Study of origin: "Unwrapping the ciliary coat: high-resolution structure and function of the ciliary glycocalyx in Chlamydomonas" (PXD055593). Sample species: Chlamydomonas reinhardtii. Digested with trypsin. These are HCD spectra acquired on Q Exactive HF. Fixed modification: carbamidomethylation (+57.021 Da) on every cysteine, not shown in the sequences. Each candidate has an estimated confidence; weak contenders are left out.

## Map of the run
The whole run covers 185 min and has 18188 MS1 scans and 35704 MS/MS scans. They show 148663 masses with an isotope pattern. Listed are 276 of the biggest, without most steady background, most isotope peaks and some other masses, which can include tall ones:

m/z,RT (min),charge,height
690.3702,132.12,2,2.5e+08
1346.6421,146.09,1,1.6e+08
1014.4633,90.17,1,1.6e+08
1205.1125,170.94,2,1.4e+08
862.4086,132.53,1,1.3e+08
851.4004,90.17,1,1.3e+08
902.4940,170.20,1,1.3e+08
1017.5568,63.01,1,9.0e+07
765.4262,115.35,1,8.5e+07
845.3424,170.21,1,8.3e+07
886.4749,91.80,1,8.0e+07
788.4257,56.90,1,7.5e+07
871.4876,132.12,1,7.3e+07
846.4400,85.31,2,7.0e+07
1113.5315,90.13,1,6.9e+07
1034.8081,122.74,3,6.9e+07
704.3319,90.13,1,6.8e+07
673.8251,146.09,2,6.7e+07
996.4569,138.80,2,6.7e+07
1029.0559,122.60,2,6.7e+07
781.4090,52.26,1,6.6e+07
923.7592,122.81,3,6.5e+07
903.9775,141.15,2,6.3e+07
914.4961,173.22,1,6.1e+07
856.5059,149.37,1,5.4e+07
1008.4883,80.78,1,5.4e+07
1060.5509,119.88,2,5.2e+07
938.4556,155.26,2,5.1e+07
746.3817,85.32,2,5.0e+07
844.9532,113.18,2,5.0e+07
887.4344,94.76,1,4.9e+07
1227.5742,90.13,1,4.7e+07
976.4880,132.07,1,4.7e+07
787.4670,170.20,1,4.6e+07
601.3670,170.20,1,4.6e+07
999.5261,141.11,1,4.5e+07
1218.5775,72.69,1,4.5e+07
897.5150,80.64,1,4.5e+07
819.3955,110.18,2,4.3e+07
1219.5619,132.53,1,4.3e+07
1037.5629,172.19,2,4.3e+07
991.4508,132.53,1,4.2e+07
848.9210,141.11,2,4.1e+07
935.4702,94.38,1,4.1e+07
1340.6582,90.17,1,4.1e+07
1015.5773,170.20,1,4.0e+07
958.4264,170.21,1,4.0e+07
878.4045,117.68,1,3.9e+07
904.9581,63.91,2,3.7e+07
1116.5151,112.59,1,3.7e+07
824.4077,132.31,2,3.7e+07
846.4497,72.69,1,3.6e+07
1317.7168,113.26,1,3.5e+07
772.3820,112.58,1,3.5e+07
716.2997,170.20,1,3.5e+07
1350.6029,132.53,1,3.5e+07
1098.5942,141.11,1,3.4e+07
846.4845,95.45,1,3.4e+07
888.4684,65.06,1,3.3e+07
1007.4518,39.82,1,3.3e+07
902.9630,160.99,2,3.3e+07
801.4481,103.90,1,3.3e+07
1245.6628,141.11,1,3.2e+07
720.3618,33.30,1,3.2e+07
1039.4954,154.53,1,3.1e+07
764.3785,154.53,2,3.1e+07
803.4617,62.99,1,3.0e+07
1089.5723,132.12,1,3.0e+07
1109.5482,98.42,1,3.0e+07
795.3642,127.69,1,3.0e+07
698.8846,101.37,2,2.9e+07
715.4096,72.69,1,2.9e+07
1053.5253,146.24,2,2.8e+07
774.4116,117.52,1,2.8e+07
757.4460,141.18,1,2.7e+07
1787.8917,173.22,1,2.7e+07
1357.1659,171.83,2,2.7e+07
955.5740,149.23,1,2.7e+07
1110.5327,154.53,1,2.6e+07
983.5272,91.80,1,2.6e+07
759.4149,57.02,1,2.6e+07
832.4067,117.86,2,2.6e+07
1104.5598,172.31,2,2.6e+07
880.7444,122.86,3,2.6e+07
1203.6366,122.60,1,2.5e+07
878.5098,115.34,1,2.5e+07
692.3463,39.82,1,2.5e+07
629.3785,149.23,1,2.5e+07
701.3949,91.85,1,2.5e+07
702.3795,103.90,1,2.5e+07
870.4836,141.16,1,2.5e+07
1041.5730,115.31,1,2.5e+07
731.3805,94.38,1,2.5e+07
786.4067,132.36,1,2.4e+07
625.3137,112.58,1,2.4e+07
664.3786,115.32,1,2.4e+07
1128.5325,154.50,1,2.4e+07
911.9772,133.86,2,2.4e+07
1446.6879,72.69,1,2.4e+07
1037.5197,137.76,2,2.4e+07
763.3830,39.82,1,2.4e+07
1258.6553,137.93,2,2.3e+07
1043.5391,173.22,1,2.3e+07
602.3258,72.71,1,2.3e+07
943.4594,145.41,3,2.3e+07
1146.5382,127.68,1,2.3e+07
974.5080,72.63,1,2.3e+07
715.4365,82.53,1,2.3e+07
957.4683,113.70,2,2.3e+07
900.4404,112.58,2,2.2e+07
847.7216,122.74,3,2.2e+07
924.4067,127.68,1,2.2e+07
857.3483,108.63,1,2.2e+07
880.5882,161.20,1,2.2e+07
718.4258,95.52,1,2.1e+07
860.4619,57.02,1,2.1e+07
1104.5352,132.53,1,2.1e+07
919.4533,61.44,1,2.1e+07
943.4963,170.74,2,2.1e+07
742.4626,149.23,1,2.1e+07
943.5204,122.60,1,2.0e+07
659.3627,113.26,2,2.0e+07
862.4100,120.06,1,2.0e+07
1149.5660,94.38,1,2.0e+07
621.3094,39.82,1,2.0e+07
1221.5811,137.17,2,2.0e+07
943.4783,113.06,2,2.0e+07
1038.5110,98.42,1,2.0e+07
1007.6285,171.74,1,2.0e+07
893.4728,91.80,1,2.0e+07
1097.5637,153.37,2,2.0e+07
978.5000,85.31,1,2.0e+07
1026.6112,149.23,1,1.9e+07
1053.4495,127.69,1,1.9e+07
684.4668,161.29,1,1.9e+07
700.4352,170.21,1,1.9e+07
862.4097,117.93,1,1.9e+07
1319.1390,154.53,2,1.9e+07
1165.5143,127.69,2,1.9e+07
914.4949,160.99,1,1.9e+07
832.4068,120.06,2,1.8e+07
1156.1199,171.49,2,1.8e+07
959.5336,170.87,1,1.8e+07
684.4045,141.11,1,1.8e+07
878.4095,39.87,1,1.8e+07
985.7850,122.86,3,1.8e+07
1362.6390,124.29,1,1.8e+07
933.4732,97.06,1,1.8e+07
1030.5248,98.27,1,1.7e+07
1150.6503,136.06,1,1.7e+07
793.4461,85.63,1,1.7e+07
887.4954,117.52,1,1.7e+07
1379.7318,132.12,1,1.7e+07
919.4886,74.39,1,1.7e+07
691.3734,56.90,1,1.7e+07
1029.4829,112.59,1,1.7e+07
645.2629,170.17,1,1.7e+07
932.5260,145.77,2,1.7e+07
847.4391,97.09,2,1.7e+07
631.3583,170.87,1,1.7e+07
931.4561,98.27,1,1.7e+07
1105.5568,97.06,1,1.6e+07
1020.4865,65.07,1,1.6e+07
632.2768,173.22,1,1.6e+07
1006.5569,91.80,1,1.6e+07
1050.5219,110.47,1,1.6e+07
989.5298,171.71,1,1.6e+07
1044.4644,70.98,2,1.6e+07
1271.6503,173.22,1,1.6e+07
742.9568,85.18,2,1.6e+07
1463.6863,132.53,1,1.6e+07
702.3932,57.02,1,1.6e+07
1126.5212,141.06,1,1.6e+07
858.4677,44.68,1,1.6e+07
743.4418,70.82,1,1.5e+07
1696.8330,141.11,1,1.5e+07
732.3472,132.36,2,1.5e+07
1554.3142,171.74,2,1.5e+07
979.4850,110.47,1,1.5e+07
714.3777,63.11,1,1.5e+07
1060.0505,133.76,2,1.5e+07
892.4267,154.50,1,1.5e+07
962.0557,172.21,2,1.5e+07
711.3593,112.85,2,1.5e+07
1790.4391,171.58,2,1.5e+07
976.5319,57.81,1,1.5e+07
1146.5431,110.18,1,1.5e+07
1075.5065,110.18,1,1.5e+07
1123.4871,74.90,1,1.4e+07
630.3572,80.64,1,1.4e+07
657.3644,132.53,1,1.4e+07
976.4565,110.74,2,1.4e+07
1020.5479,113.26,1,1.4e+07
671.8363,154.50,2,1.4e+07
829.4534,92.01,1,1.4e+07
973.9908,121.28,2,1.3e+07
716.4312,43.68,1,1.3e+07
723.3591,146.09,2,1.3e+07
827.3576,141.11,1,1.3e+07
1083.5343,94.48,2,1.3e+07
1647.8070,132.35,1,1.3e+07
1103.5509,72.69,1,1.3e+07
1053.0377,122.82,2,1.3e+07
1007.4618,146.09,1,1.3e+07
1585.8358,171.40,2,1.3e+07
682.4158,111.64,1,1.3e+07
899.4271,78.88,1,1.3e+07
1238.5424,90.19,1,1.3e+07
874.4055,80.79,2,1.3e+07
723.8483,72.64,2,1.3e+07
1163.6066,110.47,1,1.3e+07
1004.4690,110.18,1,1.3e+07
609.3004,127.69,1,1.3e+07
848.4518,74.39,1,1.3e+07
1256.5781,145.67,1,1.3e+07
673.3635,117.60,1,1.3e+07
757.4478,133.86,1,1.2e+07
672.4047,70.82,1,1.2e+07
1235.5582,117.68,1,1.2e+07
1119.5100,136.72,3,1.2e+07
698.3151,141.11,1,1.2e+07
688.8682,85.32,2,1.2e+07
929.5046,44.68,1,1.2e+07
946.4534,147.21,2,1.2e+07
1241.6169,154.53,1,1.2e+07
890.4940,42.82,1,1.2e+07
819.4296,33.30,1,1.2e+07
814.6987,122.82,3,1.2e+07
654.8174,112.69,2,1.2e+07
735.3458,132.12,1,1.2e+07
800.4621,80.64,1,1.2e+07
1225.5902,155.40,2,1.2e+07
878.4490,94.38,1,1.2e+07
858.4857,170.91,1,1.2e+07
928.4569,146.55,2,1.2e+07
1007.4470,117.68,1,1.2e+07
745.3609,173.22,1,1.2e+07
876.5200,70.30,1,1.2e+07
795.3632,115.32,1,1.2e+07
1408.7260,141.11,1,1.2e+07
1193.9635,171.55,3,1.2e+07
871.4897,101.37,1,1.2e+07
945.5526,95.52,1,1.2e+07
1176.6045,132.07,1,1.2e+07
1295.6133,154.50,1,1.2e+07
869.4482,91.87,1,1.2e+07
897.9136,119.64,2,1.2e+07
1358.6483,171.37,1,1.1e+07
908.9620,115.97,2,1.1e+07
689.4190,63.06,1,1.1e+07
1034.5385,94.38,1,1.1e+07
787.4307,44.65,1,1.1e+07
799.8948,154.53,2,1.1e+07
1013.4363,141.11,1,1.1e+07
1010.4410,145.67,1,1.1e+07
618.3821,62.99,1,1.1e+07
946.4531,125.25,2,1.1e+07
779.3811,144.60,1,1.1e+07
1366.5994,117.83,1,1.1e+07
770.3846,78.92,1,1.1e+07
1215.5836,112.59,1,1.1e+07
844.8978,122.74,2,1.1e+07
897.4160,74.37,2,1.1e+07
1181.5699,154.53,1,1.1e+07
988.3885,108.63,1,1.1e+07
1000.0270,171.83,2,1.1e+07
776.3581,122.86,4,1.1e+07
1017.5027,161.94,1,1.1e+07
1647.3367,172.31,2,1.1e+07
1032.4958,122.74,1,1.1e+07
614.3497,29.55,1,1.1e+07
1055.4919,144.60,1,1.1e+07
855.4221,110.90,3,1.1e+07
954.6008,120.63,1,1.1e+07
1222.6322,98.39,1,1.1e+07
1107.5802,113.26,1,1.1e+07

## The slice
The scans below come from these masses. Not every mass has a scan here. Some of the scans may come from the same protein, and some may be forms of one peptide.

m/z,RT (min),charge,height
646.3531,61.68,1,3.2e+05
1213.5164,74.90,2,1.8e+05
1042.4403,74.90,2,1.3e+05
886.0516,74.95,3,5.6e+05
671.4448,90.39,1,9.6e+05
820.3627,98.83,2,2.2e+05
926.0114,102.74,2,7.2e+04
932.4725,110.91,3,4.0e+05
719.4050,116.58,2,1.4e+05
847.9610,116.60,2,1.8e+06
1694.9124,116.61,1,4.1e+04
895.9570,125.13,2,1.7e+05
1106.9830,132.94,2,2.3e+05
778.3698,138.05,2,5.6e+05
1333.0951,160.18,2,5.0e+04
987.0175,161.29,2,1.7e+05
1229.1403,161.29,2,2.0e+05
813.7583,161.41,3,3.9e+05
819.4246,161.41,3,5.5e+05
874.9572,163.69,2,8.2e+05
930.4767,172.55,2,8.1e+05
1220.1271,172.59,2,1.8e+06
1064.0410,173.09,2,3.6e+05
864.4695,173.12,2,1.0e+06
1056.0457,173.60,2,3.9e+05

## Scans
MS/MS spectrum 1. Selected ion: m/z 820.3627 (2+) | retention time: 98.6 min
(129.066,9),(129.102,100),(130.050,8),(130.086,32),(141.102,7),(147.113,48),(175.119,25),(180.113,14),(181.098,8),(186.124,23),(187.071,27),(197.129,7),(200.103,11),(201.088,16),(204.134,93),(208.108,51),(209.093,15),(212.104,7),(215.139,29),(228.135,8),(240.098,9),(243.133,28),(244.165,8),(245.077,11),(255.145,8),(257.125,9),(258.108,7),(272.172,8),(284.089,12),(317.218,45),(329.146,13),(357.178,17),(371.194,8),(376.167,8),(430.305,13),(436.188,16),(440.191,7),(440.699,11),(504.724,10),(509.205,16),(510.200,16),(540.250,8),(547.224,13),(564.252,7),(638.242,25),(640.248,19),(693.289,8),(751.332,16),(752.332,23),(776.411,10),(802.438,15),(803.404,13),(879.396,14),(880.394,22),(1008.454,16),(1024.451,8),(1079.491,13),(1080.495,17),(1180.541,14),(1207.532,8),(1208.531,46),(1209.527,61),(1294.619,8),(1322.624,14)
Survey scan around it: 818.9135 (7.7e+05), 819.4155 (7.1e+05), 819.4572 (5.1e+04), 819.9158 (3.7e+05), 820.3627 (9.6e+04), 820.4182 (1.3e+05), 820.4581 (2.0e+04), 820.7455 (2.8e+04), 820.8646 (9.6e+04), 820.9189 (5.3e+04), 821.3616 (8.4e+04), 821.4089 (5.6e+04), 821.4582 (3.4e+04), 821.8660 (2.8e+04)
Proposed sequence: LENMQSMLEQCEK, probability 0.99
Protein: Dynein beta chain, flagellar outer arm (ODA4, Q39565)
Labelled peaks: y1-H2O+ (129.102), y1-NH3+ (130.086), y1+ (147.113), a2+ (215.139), b2+ (243.133), b3+ (357.178), y3+ (436.188), y4-NH3+ (547.224), y4+ (564.252), y5+ (693.289), y8+ (1024.451)

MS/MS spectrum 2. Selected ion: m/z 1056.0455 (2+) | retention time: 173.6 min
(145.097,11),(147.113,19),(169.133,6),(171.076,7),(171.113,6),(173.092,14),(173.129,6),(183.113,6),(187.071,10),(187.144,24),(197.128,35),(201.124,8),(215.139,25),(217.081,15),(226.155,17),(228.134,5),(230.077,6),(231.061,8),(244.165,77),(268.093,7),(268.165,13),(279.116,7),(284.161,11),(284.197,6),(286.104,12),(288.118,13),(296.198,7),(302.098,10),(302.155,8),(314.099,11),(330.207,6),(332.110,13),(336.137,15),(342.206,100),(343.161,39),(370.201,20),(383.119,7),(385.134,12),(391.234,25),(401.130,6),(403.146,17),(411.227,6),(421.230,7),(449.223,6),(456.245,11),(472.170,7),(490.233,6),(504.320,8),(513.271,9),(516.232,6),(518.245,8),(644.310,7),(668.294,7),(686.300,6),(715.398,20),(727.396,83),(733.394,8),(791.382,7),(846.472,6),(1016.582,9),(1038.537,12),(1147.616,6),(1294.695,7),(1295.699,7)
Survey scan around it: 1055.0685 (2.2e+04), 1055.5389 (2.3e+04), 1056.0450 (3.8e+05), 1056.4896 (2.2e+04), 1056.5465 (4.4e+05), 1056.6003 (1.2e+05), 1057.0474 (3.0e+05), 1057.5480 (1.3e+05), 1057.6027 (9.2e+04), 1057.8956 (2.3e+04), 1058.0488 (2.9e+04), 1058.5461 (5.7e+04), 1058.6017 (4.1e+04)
Proposed sequence: LTADDTSIFMGLLNDLFPK, probability 0.99
Protein: Dynein beta chain, flagellar outer arm (ODA4, Q39565)
Labelled peaks: y1+ (147.113), a2+ (187.144), b2-H2O+ (197.128), b2+ (215.139), y2-H2O+ (226.155), y2+ (244.165), b3-H2O+ (268.165), GLL internal (284.197), TAD internal (288.118), ADD internal (302.098), MGL internal (302.155), DDT-H2O internal (314.099), DDT internal (332.110), FMG internal (336.137), LND internal (343.161), y3+ (391.234), TADD internal (403.146), IFMG internal (449.223), LLND internal (456.245), NDLF internal (490.233), y4+ (504.320), b5+ (516.232), b7-H2O+ (686.300), y6+ (733.394), y7+ (846.472), y9+ (1016.582), y10+ (1147.616), y11+ (1294.695), y11+ iso1 (1295.699)

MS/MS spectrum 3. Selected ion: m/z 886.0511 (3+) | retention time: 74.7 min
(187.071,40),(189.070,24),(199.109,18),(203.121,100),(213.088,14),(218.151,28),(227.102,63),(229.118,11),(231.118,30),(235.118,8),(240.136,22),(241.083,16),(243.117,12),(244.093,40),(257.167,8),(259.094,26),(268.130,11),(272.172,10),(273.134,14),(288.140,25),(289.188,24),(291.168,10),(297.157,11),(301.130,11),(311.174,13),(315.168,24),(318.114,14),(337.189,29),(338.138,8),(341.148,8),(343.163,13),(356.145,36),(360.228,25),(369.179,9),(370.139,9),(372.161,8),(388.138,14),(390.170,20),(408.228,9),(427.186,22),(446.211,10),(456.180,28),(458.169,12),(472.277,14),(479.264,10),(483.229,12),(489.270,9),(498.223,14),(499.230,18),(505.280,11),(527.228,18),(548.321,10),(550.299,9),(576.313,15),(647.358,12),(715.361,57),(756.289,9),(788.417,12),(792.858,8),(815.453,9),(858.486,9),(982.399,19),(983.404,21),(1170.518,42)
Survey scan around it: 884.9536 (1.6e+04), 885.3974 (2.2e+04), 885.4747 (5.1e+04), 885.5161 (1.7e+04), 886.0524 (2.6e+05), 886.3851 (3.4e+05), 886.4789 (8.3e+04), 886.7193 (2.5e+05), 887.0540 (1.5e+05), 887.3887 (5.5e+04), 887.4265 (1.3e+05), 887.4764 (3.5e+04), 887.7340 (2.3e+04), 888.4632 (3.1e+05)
Proposed sequence: VMGEGVEEEPEYHPDQDPEEAAAK, probability 0.90
Protein: Dynein beta chain, flagellar outer arm (ODA4, Q39565)
Labelled peaks: a2+ (203.121), y2+ (218.151), b2+ (231.118), GEG internal (244.093), b3+ (288.140), y3+ (289.188), MGE internal (318.114), EEP-H2O internal (338.138), PDQ internal (341.148), GEGV internal (343.163), EEP internal (356.145), y4+ (360.228), EEE internal (388.138), PEY internal (390.170), PEEA internal (427.186), y5+ (489.270), PEEAA internal (498.223), PEYH internal (527.228), y7+ (715.361)

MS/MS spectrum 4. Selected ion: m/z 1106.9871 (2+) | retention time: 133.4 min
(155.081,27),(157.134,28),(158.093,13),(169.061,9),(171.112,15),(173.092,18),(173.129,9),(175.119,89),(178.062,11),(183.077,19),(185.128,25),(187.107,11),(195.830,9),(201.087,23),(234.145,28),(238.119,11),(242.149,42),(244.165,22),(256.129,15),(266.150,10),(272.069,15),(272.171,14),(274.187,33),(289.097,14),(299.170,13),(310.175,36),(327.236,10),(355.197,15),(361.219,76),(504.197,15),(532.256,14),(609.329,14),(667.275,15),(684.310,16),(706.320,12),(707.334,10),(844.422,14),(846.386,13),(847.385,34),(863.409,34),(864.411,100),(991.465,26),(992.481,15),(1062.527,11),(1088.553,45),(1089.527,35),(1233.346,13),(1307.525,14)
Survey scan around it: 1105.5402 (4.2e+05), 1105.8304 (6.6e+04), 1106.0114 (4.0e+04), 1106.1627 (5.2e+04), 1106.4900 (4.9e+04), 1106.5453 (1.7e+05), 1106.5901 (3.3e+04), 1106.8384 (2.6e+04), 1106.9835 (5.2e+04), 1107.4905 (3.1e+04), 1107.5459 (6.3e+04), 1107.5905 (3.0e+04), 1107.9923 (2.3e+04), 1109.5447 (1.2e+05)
Proposed sequence: ALGIQCYVFNCSDQMDYK as its M+1 isotope, probability 0.50
Protein: Dynein beta chain, flagellar outer arm (ODA4, Q39565), if the peptide is right
Labelled peaks: a2+ (157.134), b2+ (185.128), b3+ (242.149), y2+ (310.175), y5-NH3+ (667.275), y5+ (684.310), y10+ (1307.525)

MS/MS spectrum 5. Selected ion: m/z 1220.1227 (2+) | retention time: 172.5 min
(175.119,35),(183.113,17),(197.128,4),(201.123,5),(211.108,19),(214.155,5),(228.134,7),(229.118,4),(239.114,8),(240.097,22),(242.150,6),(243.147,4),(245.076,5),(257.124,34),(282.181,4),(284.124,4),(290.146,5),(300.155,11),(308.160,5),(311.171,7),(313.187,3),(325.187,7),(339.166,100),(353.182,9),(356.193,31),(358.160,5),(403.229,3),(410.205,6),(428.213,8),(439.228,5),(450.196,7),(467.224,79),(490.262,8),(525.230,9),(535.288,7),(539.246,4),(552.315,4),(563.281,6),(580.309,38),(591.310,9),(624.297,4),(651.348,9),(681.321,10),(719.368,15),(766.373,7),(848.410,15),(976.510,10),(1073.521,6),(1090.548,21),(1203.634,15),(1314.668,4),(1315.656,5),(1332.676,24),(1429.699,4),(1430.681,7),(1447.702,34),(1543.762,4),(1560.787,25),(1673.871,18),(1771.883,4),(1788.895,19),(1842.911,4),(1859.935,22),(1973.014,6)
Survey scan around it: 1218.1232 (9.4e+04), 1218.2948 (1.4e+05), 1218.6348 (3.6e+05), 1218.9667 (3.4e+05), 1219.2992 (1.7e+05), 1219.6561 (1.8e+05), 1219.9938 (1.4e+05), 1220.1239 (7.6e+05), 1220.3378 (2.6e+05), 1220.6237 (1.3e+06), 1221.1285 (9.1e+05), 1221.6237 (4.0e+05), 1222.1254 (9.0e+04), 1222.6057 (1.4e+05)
Proposed sequence: [-17.0265]-QVQQLADLIDEINKEQTSLDR, probability 0.99
Protein: Dynein beta chain, flagellar outer arm (ODA4, Q39565)
Labelled peaks: y1+ (175.119), a2+ (183.113), SL internal (201.123), b2+ (211.108), QL-CO internal (214.155), VQ internal (228.134), DL internal (229.118), QL internal (242.150), NK internal (243.147), DE internal (245.076), QQ internal (257.124), y2+ (290.146), LAD internal (300.155), a3+ (311.171), QLA internal (313.187), b3+ (339.166), VQQ internal (356.193), IDE internal (358.160), y3+ (403.229), QLAD internal (428.213), a4+ (439.228), b4-NH3+ (450.196), b4+ (467.224), y4+ (490.262), a5+ (552.315), b5-NH3+ (563.281), b5+ (580.309), y5+ (591.310), b6+ (651.348), y6+ (719.368), b7+ (766.373), y7+ (848.410), y8+ (976.510), y9-NH3+ (1073.521), y9+ (1090.548), y10+ (1203.634), y11-H2O+ (1314.668), y11-NH3+ (1315.656), y11+ (1332.676), y12-H2O+ (1429.699), y12-NH3+ (1430.681), y12+ (1447.702), y13-NH3+ (1543.762), y13+ (1560.787), y14+ (1673.871), y15-NH3+ (1771.883), y15+ (1788.895), y16-NH3+ (1842.911), y16+ (1859.935), y17+ (1973.014)

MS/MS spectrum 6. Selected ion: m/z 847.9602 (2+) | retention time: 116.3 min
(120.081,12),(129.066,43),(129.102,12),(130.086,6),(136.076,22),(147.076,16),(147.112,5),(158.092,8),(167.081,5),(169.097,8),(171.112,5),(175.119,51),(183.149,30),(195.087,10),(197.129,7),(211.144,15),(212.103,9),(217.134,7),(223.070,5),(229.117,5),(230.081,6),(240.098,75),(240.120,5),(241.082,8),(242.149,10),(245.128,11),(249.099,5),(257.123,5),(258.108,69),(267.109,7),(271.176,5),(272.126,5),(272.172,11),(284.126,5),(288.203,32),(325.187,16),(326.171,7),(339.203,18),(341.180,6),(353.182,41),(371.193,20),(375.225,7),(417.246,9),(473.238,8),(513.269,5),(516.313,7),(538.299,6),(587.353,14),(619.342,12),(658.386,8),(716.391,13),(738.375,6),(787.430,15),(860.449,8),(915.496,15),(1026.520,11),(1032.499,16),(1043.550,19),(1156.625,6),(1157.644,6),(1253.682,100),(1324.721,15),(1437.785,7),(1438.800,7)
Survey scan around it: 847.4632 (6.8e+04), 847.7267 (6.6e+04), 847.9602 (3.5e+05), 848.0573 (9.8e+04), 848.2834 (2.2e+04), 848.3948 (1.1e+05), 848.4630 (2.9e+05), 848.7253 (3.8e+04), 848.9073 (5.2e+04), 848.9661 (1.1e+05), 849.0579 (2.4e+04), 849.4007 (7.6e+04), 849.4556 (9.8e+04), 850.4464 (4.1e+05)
Proposed sequence: EQLAPLQQAEAVEIR, probability 0.99
Protein: Dynein beta chain, flagellar outer arm (ODA4, Q39565)
Labelled peaks: y1-NH3+ (158.092), AP internal (169.097), AV internal (171.112), y1+ (175.119), PL-CO internal (183.149), PL internal (211.144), VE internal (229.117), b2-H2O+ (240.098), b2-NH3+ (241.082), QL internal (242.149), QQ internal (257.123), b2+ (258.108), y2-NH3+ (271.176), AEA internal (272.126), y2+ (288.203), PLQ internal (339.203), b3-H2O+ (353.182), b3+ (371.193), y3+ (417.246), y9-H2O++ (513.269), y4+ (516.313), PLQQA internal (538.299), y5+ (587.353), y6+ (716.391), y7+ (787.430), y8+ (915.496), y9-NH3+ (1026.520), y9+ (1043.550), y10+ (1156.625), y11+ (1253.682), y12+ (1324.721)

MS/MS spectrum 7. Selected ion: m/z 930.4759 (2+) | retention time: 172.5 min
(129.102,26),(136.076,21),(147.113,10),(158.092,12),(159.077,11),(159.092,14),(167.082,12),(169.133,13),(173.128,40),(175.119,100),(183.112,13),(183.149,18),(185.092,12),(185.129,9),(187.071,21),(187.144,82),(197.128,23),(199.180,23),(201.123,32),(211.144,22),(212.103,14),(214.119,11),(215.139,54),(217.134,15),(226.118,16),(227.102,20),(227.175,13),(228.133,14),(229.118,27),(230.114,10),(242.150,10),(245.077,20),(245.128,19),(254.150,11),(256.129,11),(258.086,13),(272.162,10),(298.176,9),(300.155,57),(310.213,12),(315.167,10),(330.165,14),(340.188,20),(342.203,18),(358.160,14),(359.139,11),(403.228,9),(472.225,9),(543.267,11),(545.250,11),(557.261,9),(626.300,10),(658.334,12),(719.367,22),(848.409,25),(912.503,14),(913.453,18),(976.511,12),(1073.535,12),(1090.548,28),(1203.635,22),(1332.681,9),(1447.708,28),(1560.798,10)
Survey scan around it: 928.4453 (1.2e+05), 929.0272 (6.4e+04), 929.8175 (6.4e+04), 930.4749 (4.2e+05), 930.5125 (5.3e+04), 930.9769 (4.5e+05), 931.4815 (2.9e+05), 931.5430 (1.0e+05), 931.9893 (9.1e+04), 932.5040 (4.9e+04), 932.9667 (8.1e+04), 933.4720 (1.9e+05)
Relative to scan 5, the neutral mass is about 579.29 Da lighter. The two peak together, so the shorter may have broken off the longer in the ion source. The peaks in common include that scan's y6+, y7+, y8+, y9+, y10+, y11+, y12+ and y13+.
Proposed sequence: ADLIDEINKEQTSLDR, probability 0.99
Protein: Dynein beta chain, flagellar outer arm (ODA4, Q39565)
Labelled peaks: y1-NH3+ (158.092), a2+ (159.077), y1+ (175.119), b2+ (187.071), a3+ (272.162), b3+ (300.155), DLI internal (342.203), IDE internal (358.160), y3+ (403.228), y11-NH3++ (658.334), y6+ (719.367), y7+ (848.409), y8+ (976.511), y9+ (1090.548), y10+ (1203.635), y11+ (1332.681), y12+ (1447.708), y13+ (1560.798)

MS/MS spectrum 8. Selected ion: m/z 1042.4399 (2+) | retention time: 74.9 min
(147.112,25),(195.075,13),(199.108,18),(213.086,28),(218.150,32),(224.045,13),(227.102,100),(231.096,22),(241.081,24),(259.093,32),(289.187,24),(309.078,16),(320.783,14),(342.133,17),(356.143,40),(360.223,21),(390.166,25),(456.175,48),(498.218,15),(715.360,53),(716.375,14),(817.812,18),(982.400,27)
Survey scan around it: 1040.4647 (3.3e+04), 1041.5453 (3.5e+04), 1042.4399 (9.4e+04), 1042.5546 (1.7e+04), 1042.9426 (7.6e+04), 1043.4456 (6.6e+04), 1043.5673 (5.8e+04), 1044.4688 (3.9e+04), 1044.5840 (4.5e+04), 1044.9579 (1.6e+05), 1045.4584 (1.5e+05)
Against scan 3, this peptide measures about 572.27 Da lighter. The peaks in common include scan 3's y2+, y3+, y4+ and y7+.
Proposed sequence: EEEPEYHPDQDPEEAAAK, probability 0.90
Protein: Dynein beta chain, flagellar outer arm (ODA4, Q39565)
Labelled peaks: y1+ (147.112), y2+ (218.150), a2+ (231.096), b2-H2O+ (241.081), b2+ (259.093), y3+ (289.187), EEP internal (356.143), y4+ (360.223), PEY internal (390.166), PDQD internal (456.175), PEEAA internal (498.218), y7+ (715.360)

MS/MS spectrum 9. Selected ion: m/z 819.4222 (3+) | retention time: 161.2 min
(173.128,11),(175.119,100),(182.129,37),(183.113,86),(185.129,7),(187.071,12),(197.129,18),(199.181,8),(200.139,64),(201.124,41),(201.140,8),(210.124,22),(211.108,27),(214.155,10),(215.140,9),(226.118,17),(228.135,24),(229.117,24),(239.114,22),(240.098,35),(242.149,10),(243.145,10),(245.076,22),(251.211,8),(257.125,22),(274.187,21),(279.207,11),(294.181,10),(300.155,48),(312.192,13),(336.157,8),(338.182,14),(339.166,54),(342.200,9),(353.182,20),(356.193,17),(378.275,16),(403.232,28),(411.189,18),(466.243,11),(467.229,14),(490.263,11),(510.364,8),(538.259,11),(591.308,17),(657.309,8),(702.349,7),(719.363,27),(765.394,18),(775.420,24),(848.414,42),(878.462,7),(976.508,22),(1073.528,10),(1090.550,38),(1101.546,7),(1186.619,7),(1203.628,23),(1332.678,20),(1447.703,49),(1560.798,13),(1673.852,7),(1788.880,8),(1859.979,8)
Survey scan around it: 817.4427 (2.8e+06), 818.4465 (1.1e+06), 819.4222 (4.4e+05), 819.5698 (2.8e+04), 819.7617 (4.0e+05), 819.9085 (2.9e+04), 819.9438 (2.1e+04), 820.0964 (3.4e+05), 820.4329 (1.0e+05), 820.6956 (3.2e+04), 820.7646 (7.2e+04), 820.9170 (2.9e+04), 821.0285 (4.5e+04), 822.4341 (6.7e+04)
Compared with scan 5, this peptide measures about 17.01 Da heavier. Recurring here: that scan's y8+, y9+, y10+, y11+, y12+, y13+, y14+ and y15+.
Proposed sequence: QVQQLADLIDEINKEQTSLDR, probability 0.99
Protein: Dynein beta chain, flagellar outer arm (ODA4, Q39565)
Labelled peaks: SL-CO internal (173.128), y1+ (175.119), SL-H2O internal (183.113), LA internal (185.129), AD internal (187.071), a2+ (200.139), SL internal (201.124), b2-H2O+ (210.124), b2-NH3+ (211.108), QL-CO internal (214.155), b2+ (228.135), DL internal (229.117), QL internal (242.149), NK internal (243.145), DE internal (245.076), QQ internal (257.125), LAD internal (300.155), b3-H2O+ (338.182), b3-NH3+ (339.166), DLI internal (342.200), b3+ (356.193), y3+ (403.232), b4-H2O+ (466.243), b4-NH3+ (467.229), y4+ (490.263), y5+ (591.308), y6-NH3+ (702.349), y6+ (719.363), b7-H2O+ (765.394), y7+ (848.414), b8-H2O+ (878.462), y8+ (976.508), y9-NH3+ (1073.528), y9+ (1090.550), y10-NH3+ (1186.619), y10+ (1203.628), y11+ (1332.678), y12+ (1447.703), y13+ (1560.798), y14+ (1673.852), y15+ (1788.880)

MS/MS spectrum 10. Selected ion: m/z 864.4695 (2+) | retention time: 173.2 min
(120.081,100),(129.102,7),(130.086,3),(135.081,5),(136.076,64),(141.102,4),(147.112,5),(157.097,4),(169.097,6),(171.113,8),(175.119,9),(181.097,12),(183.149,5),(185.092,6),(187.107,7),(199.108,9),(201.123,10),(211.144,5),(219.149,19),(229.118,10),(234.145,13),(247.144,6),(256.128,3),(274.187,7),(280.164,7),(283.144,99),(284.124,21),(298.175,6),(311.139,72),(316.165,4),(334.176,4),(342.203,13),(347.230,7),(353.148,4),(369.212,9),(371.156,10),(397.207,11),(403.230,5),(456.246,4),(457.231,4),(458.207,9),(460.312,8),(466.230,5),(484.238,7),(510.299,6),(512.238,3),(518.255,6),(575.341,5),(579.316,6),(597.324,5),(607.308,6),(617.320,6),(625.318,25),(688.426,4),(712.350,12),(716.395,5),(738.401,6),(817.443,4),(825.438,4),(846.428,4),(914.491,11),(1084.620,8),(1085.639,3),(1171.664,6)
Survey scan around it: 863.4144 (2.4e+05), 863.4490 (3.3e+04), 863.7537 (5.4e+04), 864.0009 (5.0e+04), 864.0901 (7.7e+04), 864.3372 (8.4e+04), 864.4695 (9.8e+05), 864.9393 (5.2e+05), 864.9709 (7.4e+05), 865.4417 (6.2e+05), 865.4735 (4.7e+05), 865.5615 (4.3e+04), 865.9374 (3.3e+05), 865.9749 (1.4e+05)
Proposed sequence: FYFVSPADLLDILSK, probability 0.99
Protein: Dynein beta chain, flagellar outer arm (ODA4, Q39565)
Labelled peaks: Imm-F (120.081), y1-H2O+ (129.102), y1-NH3+ (130.086), Imm-Y (136.076), PA-CO internal (141.102), y1+ (147.112), SP-CO internal (157.097), PA internal (169.097), SP internal (185.092), VS internal (187.107), LS internal (201.123), FV-CO internal (219.149), DL internal (229.118), y2+ (234.145), FV internal (247.144), SPA internal (256.128), a2+ (283.144), PAD internal (284.124), b2+ (311.139), FVS-H2O internal (316.165), FVS internal (334.176), DLL internal (342.203), y3+ (347.230), SPAD internal (371.156), PADL internal (397.207), DLLD internal (457.231), b3+ (458.207), y4+ (460.312), y5+ (575.341), PADLLD internal (625.318), y6+ (688.426), y10+ (1084.620), y11+ (1171.664)

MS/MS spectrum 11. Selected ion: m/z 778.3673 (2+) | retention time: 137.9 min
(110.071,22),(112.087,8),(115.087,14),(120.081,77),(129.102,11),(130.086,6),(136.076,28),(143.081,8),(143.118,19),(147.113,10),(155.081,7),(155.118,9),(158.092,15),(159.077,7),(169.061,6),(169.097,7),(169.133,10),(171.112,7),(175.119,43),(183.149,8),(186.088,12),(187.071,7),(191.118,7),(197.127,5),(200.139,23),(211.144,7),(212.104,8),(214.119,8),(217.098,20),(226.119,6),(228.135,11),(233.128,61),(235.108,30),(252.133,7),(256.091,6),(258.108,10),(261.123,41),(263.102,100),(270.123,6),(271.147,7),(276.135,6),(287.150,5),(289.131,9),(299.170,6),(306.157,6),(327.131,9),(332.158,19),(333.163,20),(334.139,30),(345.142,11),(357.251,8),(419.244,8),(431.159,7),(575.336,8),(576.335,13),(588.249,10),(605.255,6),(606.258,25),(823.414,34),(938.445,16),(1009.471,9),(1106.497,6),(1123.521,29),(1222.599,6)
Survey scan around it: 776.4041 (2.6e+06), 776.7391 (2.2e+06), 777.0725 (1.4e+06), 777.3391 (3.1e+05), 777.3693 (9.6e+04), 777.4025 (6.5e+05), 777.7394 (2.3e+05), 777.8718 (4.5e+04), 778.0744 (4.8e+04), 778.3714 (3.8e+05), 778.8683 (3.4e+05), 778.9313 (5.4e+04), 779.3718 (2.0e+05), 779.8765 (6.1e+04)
Proposed sequence: FDAVNADFQELMR, probability 0.99
Protein: Dynein beta chain, flagellar outer arm (ODA4, Q39565)
Labelled peaks: Imm-R-NH3 (112.087), Imm-F (120.081), AV-CO internal (143.118), y1-NH3+ (158.092), DA-CO internal (159.077), AV internal (171.112), y1+ (175.119), NA internal (186.088), DA internal (187.071), VN internal (214.119), a2+ (235.108), QE internal (258.108), b2+ (263.102), FQ internal (276.135), y2-NH3+ (289.131), y2+ (306.157), b3+ (334.139), y3+ (419.244), y6+ (823.414), y7+ (938.445), y8+ (1009.471), y9-NH3+ (1106.497), y9+ (1123.521), y10+ (1222.599)

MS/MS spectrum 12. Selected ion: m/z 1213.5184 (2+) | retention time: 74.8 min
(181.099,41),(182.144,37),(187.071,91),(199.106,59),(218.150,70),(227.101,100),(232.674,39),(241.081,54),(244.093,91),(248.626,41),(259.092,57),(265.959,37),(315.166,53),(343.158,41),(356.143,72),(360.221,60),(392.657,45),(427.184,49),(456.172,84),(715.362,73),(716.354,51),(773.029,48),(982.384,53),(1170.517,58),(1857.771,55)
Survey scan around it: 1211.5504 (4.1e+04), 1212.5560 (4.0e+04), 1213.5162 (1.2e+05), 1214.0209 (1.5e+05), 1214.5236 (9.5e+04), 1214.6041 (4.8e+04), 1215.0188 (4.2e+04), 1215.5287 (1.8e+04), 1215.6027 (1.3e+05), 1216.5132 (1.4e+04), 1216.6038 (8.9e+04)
Relative to scan 3, the neutral mass is about 230.11 Da lighter. Recurring here: that scan's y2+, y4+ and y7+.
Proposed sequence: GEGVEEEPEYHPDQDPEEAAAK, probability 0.90
Protein: Dynein beta chain, flagellar outer arm (ODA4, Q39565)
Labelled peaks: b2+ (187.071), y2+ (218.150), b3+ (244.093), a4+ (315.166), b4+ (343.158), EEP internal (356.143), y4+ (360.221), PEEA internal (427.184), PDQD internal (456.172), y7+ (715.362), y11+ (1170.517)

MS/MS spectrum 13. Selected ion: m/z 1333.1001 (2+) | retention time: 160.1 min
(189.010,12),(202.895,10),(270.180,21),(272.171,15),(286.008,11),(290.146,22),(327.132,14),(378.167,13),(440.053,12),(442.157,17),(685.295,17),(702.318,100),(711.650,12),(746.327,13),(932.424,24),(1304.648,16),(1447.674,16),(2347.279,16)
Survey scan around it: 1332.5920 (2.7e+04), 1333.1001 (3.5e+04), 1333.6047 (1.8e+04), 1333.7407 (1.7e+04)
Proposed sequence: GLVYDYYVDEQNCIMVPWEDR as its M+1 isotope, probability 0.85
Protein: Dynein beta chain, flagellar outer arm (ODA4, Q39565)
Labelled peaks: b3+ (270.180), y2+ (290.146), YY internal (327.132), VYD internal (378.167), YDY internal (442.157), y5-NH3+ (685.295), y5+ (702.318), y7+ (932.424)

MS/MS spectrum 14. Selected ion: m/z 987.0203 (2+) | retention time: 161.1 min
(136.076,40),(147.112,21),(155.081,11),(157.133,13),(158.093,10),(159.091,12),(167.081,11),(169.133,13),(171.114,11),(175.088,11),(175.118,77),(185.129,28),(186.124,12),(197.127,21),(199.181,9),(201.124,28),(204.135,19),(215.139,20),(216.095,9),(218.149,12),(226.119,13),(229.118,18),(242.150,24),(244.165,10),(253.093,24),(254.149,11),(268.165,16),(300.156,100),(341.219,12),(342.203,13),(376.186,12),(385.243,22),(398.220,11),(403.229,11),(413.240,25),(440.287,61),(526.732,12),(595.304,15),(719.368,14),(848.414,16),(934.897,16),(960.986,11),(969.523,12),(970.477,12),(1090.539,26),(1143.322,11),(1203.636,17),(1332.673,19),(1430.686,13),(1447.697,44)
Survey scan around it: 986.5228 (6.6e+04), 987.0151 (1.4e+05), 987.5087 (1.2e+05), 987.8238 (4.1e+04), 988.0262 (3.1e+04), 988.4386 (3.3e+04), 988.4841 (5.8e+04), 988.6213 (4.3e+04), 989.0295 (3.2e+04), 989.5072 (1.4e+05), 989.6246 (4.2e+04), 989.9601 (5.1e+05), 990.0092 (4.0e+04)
Compared with scan 7, this peptide measures about 113.09 Da heavier. Recurring here: that scan's y1+, y3+, y6+, y7+, y9+, y10+, y11+ and y12+. Moved by the same mass: scan 7's b2+ to 300.156 (b3+ here), b3+ to 413.240 (b4+ here).
Proposed sequence: LADLIDEINKEQTSLDR, probability 0.99
Protein: Dynein beta chain, flagellar outer arm (ODA4, Q39565)
Labelled peaks: a2+ (157.133), y1-NH3+ (158.093), y1+ (175.118), b2+ (185.129), SL internal (201.124), DL internal (229.118), b3+ (300.156), DLI internal (342.203), a4+ (385.243), y3+ (403.229), b4+ (413.240), y6+ (719.368), y7+ (848.414), y9+ (1090.539), y10+ (1203.636), y11+ (1332.673), y12-NH3+ (1430.686), y12+ (1447.697)

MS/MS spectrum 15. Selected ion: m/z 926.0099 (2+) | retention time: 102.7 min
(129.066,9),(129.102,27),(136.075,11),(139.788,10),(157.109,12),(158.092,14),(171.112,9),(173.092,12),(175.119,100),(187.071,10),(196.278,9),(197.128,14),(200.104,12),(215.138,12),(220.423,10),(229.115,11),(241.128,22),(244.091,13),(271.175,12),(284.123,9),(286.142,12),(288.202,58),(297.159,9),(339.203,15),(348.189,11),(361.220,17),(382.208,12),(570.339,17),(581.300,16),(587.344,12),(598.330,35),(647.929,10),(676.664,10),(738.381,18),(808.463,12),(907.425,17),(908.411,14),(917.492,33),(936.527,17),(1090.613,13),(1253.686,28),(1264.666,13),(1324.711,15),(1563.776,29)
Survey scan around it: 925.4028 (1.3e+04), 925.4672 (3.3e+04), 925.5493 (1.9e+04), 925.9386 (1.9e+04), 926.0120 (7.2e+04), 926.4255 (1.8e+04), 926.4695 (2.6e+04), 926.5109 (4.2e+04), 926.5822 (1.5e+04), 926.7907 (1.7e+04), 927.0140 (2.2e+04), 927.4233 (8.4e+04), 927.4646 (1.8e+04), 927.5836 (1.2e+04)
Compared with scan 6, this peptide measures about 156.10 Da heavier. The peaks in common include scan 6's y1+, y2+, y5+, y11+ and y12+.
Proposed sequence: REQLAPLQQAEAVEIR, probability 0.90
Protein: Dynein beta chain, flagellar outer arm (ODA4, Q39565)
Labelled peaks: y1-H2O+ (157.109), y1-NH3+ (158.092), AV internal (171.112), y1+ (175.119), QA internal (200.104), y2-NH3+ (271.175), y2+ (288.202), PLQ internal (339.203), a5+ (570.339), b5-NH3+ (581.300), y5+ (587.344), b5+ (598.330), b7+ (808.463), parent-NH3++ (917.492), b8+ (936.527), y11+ (1253.686), b11+ (1264.666), y12+ (1324.711)

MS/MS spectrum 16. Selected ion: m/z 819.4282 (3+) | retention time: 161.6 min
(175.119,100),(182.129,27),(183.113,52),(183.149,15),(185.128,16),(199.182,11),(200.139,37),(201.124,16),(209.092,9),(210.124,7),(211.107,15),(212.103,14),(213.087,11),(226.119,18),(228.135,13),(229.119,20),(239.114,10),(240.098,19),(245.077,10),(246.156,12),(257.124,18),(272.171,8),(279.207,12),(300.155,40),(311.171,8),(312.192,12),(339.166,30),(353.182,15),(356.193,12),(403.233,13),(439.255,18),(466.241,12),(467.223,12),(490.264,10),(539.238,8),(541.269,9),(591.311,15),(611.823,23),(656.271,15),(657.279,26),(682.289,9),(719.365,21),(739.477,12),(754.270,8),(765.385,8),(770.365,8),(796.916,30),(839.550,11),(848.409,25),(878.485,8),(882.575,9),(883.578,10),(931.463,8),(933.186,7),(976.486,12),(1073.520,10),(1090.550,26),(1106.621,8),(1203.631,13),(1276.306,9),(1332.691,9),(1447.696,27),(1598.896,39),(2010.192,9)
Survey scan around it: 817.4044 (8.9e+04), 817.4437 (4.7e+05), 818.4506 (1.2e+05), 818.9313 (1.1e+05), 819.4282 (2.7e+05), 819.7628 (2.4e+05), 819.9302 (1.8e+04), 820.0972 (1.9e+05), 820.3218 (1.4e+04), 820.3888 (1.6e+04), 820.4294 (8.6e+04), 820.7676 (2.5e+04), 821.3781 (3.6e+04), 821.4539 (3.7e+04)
The same precursor as scan 9 and at about the same time. The peaks in common include that scan's y4+, y5+, y6+, y7+, y9+, y10+, y11+ and y12+.
Proposed sequence: QVQQLADLIDEINKEQTSLDR, probability 0.99
Protein: Dynein beta chain, flagellar outer arm (ODA4, Q39565)
Labelled peaks: y1+ (175.119), SL-H2O internal (183.113), LA internal (185.128), a2+ (200.139), SL internal (201.124), b2-H2O+ (210.124), b2-NH3+ (211.107), b2+ (228.135), DL internal (229.119), DE internal (245.077), QQ internal (257.124), LAD internal (300.155), b3-NH3+ (339.166), b3+ (356.193), y3+ (403.233), b4-H2O+ (466.241), b4-NH3+ (467.223), y4+ (490.264), y5+ (591.311), y6+ (719.365), b7-H2O+ (765.385), y7+ (848.409), b8-H2O+ (878.485), y9-NH3+ (1073.520), y9+ (1090.550), y10+ (1203.631), y11+ (1332.691), y12+ (1447.696)

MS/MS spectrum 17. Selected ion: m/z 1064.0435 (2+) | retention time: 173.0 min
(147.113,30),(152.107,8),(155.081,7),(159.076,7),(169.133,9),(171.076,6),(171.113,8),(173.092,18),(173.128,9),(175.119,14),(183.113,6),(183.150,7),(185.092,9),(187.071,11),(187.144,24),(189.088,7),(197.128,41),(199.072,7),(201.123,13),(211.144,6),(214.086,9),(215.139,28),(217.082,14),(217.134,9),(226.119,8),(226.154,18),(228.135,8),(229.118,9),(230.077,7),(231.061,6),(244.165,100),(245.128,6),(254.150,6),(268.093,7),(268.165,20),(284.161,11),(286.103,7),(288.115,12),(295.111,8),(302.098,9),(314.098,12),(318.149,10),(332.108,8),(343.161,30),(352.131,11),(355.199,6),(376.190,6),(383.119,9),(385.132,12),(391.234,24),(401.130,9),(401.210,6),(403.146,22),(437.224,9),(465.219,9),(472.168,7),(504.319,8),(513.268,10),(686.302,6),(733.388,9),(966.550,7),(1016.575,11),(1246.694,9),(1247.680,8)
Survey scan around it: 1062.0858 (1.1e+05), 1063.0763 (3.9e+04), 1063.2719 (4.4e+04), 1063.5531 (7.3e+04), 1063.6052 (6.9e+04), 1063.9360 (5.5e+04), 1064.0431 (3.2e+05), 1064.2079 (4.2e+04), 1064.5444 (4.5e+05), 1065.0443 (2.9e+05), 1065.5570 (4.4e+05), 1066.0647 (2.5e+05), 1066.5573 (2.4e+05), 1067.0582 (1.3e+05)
Relative to scan 2, this peptide measures about 16.00 Da heavier. The peaks in common include scan 2's b2+, y1+, y2+, y3+, y4+, y6+ and y9+.
Proposed sequence: LTADDTSIFM[+15.9949]GLLNDLFPK, probability 0.90
Protein: Dynein beta chain, flagellar outer arm (ODA4, Q39565)
Labelled peaks: y1+ (147.113), a2+ (187.144), b2-H2O+ (197.128), b2+ (215.139), y2-H2O+ (226.154), y2+ (244.165), b3-H2O+ (268.165), ADD internal (302.098), DDT-H2O internal (314.098), M[+15.9949]GL internal (318.149), DDT internal (332.108), LND internal (343.161), FM[+15.9949]G internal (352.131), DLF internal (376.190), y3+ (391.234), TADD internal (403.146), IFM[+15.9949]G internal (465.219), y4+ (504.319), b7-H2O+ (686.302), y6+ (733.388), y9+ (1016.575)

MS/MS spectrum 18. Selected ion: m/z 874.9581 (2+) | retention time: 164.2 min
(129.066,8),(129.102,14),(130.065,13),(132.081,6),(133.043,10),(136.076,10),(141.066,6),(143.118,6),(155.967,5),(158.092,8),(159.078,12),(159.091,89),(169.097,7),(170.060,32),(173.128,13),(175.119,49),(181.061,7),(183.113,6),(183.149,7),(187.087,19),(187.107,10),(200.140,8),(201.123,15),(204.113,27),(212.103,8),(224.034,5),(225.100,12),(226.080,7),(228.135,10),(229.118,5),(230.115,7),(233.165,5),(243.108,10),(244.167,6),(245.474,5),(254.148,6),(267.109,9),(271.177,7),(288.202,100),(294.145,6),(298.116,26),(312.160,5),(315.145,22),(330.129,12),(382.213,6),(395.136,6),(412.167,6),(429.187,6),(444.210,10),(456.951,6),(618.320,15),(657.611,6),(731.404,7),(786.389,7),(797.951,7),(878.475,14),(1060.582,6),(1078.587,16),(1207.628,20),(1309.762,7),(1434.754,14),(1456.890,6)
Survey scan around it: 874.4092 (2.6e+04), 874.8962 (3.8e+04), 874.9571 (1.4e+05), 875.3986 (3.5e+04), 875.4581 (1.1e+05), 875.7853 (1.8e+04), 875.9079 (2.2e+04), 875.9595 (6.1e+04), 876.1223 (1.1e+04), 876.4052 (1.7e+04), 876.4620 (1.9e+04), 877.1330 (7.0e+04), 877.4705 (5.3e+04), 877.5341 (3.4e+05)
Proposed sequence: WQNLESIFIGSADIR, probability 0.99
Protein: Dynein beta chain, flagellar outer arm (ODA4, Q39565)
Labelled peaks: SA-H2O internal (141.066), y1-NH3+ (158.092), SA internal (159.078), Imm-W (159.091), SI-CO internal (173.128), y1+ (175.119), SI-H2O internal (183.113), NL-CO internal (200.140), SI internal (201.123), NL internal (228.135), DI internal (229.118), QN internal (243.108), y2-NH3+ (271.177), y2+ (288.202), b2-NH3+ (298.116), b2+ (315.145), b3+ (429.187), NLES internal (444.210), y6+ (618.320), y7+ (731.404), y8+ (878.475), y10-H2O+ (1060.582), y10+ (1078.587), y11+ (1207.628), y13+ (1434.754)

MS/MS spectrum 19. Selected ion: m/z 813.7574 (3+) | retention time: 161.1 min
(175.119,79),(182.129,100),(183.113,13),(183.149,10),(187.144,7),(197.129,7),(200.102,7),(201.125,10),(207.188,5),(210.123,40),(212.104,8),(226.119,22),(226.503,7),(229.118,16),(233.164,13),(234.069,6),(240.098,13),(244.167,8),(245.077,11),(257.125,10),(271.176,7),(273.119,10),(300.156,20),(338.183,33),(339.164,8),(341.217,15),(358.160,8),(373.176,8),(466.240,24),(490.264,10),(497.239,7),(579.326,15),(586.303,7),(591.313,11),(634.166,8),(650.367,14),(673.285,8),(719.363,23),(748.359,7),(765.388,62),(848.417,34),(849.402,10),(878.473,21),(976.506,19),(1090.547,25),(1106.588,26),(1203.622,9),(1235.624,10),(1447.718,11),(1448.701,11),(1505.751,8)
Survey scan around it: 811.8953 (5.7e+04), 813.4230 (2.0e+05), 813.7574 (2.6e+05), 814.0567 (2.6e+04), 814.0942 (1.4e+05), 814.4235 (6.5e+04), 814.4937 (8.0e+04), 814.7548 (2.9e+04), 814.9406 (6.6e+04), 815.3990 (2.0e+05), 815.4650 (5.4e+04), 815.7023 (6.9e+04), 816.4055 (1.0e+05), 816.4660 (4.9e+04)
Same neutral mass as scan 5, at another charge, but 11 min earlier. Recurring here: scan 5's y4+, y5+, y6+, y7+, y8+, y9+, y10+ and y12+.
Proposed sequence: [-17.0265]-QVQQLADLIDEINKEQTSLDR, probability 0.98
Protein: Dynein beta chain, flagellar outer arm (ODA4, Q39565)
Labelled peaks: y1+ (175.119), a2+ (183.113), y2-NH3+ (273.119), LAD internal (300.156), b3+ (339.164), IDE internal (358.160), y4+ (490.264), y5+ (591.313), y6+ (719.363), b7-H2O+ (748.359), y7+ (848.417), y8+ (976.506), y9+ (1090.547), y10+ (1203.622), y12+ (1447.718)

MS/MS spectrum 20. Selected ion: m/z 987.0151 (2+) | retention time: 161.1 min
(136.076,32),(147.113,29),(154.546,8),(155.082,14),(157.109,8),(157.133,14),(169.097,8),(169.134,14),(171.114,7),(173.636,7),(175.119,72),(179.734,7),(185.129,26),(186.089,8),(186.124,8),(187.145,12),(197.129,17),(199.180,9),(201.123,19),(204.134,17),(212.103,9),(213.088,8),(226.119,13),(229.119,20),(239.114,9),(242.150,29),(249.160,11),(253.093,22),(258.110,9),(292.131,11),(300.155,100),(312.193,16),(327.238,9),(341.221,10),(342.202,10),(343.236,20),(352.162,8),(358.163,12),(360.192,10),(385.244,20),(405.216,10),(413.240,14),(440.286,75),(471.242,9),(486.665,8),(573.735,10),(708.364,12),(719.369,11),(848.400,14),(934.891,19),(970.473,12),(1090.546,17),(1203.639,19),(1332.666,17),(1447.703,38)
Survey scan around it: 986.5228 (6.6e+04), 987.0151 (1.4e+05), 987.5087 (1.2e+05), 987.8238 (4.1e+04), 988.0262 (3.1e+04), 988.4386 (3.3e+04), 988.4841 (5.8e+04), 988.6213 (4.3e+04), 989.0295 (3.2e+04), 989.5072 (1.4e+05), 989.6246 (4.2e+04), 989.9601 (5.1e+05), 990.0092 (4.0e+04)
Same precursor as scan 14 and at about the same time. Recurring here: scan 14's b3+, b4+, y1+, y6+, y9+, y10+, y11+ and y12+.
Proposed sequence: LADLIDEINKEQTSLDR, probability 0.99
Protein: Dynein beta chain, flagellar outer arm (ODA4, Q39565)
Labelled peaks: y1-H2O+ (157.109), a2+ (157.133), y1+ (175.119), b2+ (185.129), b3+ (300.155), DLI internal (342.202), IDE internal (358.163), a4+ (385.244), b4+ (413.240), LIDE internal (471.242), y6+ (719.369), y9+ (1090.546), y10+ (1203.639), y11+ (1332.666), y12+ (1447.703)

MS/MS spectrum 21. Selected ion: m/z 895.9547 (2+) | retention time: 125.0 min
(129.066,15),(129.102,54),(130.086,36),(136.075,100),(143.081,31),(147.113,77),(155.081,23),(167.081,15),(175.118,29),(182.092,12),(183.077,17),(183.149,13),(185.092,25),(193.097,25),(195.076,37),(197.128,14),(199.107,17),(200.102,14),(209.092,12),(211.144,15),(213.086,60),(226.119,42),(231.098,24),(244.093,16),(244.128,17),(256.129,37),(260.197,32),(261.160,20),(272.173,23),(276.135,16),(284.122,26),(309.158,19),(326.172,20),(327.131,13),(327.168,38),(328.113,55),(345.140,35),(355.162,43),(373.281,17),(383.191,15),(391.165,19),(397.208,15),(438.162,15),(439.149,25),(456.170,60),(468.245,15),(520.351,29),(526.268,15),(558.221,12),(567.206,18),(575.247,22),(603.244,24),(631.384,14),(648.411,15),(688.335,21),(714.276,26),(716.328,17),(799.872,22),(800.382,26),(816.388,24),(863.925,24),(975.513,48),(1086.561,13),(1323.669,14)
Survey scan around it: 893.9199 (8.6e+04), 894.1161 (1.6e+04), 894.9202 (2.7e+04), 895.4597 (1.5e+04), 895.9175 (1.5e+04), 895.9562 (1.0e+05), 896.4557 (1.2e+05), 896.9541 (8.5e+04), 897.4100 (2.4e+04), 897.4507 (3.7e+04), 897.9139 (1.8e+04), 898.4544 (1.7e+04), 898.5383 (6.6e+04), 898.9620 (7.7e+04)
Proposed sequence: AATE[-18.0106]LGYQPDDQFLLK, probability 0.80; else AAT[-18.0106]ELGYQPDDQFLLK, probability 0.05
The site of the modification is ambiguous.
Protein: Dynein beta chain, flagellar outer arm (ODA4, Q39565)
Labelled peaks, assuming the first: y1-H2O+ (129.102), y1-NH3+ (130.086), Imm-Y (136.075), b2+ (143.081), y1+ (147.113), b3-H2O+ (226.119), b3+ (244.128), y2+ (260.197), ATE[-18.0106] internal (284.122), TE[-18.0106]L internal (326.172), a4+ (327.168), PDD internal (328.113), b4+ (355.162), y3+ (373.281), TE[-18.0106]LG internal (383.191), ATE[-18.0106]L internal (397.208), QPDD internal (456.170), b5+ (468.245), y4+ (520.351), PDDQF internal (603.244), y5-NH3+ (631.384), y5+ (648.411), b7+ (688.335), PDDQFL internal (716.328), b8+ (816.388), y8+ (975.513), y9-NH3+ (1086.561), y11+ (1323.669)

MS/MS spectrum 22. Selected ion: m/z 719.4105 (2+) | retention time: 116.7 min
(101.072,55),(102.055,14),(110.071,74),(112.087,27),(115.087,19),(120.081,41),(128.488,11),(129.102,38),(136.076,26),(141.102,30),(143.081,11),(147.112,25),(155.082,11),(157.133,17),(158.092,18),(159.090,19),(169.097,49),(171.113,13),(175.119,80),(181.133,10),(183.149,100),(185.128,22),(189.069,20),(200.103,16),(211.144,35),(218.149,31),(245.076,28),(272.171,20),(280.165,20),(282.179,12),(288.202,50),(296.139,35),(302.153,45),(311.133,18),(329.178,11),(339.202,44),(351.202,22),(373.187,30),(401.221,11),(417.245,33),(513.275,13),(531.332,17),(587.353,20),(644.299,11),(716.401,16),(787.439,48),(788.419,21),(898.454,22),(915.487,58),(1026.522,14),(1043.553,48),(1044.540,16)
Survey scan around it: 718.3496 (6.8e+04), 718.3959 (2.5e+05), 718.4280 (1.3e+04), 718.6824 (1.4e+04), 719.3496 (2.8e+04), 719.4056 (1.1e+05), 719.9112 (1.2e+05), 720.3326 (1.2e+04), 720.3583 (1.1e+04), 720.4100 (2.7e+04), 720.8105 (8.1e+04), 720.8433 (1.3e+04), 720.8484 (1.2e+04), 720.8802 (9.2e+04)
Against scan 6, the neutral mass is about 257.10 Da lighter. The two peak together, so the shorter may have broken off the longer in the ion source. The peaks in common include scan 6's y1+, y2+, y3+, y5+, y6+, y7+, y8+ and y9+.
Proposed sequence: LAPLQQAEAVEIR, probability 0.99
Protein: Dynein beta chain, flagellar outer arm (ODA4, Q39565)
Labelled peaks: Imm-Q (101.072), Imm-E (102.055), Imm-R-NH3 (112.087), a2+ (157.133), y1-NH3+ (158.092), y1+ (175.119), b2+ (185.128), b3+ (282.179), y2+ (288.202), PLQ internal (339.202), y3+ (417.245), y9-H2O++ (513.275), y5+ (587.353), y6+ (716.401), y7+ (787.439), y8-NH3+ (898.454), y8+ (915.487), y9-NH3+ (1026.522), y9+ (1043.553)

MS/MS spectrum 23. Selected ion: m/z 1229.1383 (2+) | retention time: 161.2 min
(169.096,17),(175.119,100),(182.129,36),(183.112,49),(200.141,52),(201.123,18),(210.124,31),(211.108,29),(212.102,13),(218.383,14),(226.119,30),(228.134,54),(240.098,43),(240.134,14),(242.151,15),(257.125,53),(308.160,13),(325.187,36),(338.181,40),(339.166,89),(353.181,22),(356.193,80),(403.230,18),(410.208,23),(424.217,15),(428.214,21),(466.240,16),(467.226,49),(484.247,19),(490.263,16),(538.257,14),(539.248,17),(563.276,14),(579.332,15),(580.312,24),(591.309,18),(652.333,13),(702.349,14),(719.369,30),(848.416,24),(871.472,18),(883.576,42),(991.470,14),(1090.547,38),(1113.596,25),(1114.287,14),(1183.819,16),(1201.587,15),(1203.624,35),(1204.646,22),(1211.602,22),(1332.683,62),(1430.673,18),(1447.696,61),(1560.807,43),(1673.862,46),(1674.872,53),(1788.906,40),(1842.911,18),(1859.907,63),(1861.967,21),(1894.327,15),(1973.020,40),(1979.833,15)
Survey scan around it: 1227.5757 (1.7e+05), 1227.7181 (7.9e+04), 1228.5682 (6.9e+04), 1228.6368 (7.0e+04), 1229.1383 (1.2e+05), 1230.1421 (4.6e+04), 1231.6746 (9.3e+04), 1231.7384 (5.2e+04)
Proposed sequence: QVQQLADLIDEINKEQTSLDR as its M+1 isotope, probability 0.99
Protein: Dynein beta chain, flagellar outer arm (ODA4, Q39565)
Labelled peaks: y1+ (175.119), SL-H2O internal (183.112), a2+ (200.141), SL internal (201.123), b2-H2O+ (210.124), b2-NH3+ (211.108), b2+ (228.134), QL internal (242.151), QQ internal (257.125), b3-H2O+ (338.181), b3-NH3+ (339.166), b3+ (356.193), y3+ (403.230), QLAD internal (428.214), b4-H2O+ (466.240), b4-NH3+ (467.226), b4+ (484.247), y4+ (490.263), b5-H2O+ (579.332), b5-NH3+ (580.312), y5+ (591.309), y6-NH3+ (702.349), y6+ (719.369), y7+ (848.416), y9+ (1090.547), y10+ (1203.624), y11+ (1332.683), y12-NH3+ (1430.673), y12+ (1447.696), y13+ (1560.807), y14+ (1673.862), y14+ iso1 (1674.872), y15+ (1788.906), y16-NH3+ (1842.911), y16+ (1859.907), y17+ (1973.020)

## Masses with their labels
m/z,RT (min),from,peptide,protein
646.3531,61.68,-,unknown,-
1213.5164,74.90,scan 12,GEGVEEEPEYHPDQDPEEAAAK,ODA4
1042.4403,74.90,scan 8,EEEPEYHPDQDPEEAAAK,ODA4
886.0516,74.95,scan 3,VMGEGVEEEPEYHPDQDPEEAAAK,ODA4
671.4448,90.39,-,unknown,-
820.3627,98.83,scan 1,LENMQSMLEQCEK,ODA4
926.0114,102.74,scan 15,REQLAPLQQAEAVEIR,ODA4
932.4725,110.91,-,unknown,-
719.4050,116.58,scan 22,LAPLQQAEAVEIR,ODA4
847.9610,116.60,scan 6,EQLAPLQQAEAVEIR,ODA4
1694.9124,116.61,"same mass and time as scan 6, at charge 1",EQLAPLQQAEAVEIR,ODA4
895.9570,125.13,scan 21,AATE[-18.0106]LGYQPDDQFLLK (site uncertain),ODA4
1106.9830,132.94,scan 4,ALGIQCYVFNCSDQMDYK as its M+1 isotope (uncertain),"ODA4, if the peptide is right"
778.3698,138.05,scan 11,FDAVNADFQELMR,ODA4
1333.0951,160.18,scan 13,GLVYDYYVDEQNCIMVPWEDR as its M+1 isotope,ODA4
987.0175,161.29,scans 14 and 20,LADLIDEINKEQTSLDR,ODA4
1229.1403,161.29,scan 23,QVQQLADLIDEINKEQTSLDR as its M+1 isotope,ODA4
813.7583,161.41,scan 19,[-17.0265]-QVQQLADLIDEINKEQTSLDR,ODA4
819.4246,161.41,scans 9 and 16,QVQQLADLIDEINKEQTSLDR,ODA4
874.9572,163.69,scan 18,WQNLESIFIGSADIR,ODA4
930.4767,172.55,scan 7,ADLIDEINKEQTSLDR,ODA4
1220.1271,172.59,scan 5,[-17.0265]-QVQQLADLIDEINKEQTSLDR,ODA4
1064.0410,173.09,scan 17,LTADDTSIFM[+15.9949]GLLNDLFPK,ODA4
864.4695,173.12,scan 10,FYFVSPADLLDILSK,ODA4
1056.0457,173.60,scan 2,LTADDTSIFMGLLNDLFPK,ODA4

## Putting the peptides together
- Scans 1, 2, 3, 5, 6, 7, 8, 9, 10, 11, 12, 13, 14, 15, 16, 17, 18, 19, 20, 21, 22 and 23: 16 peptides of Dynein beta chain, flagellar outer arm (ODA4, Q39565). These scans cover residues 1140-1163, 1240-1255, 1568-1582, 1592-1604, 1625-1637, 1653-1667, 1802-1822, 2131-2149, 2169-2184 and 2468-2488 of its 4568 residues. Scan 4 may belong here too.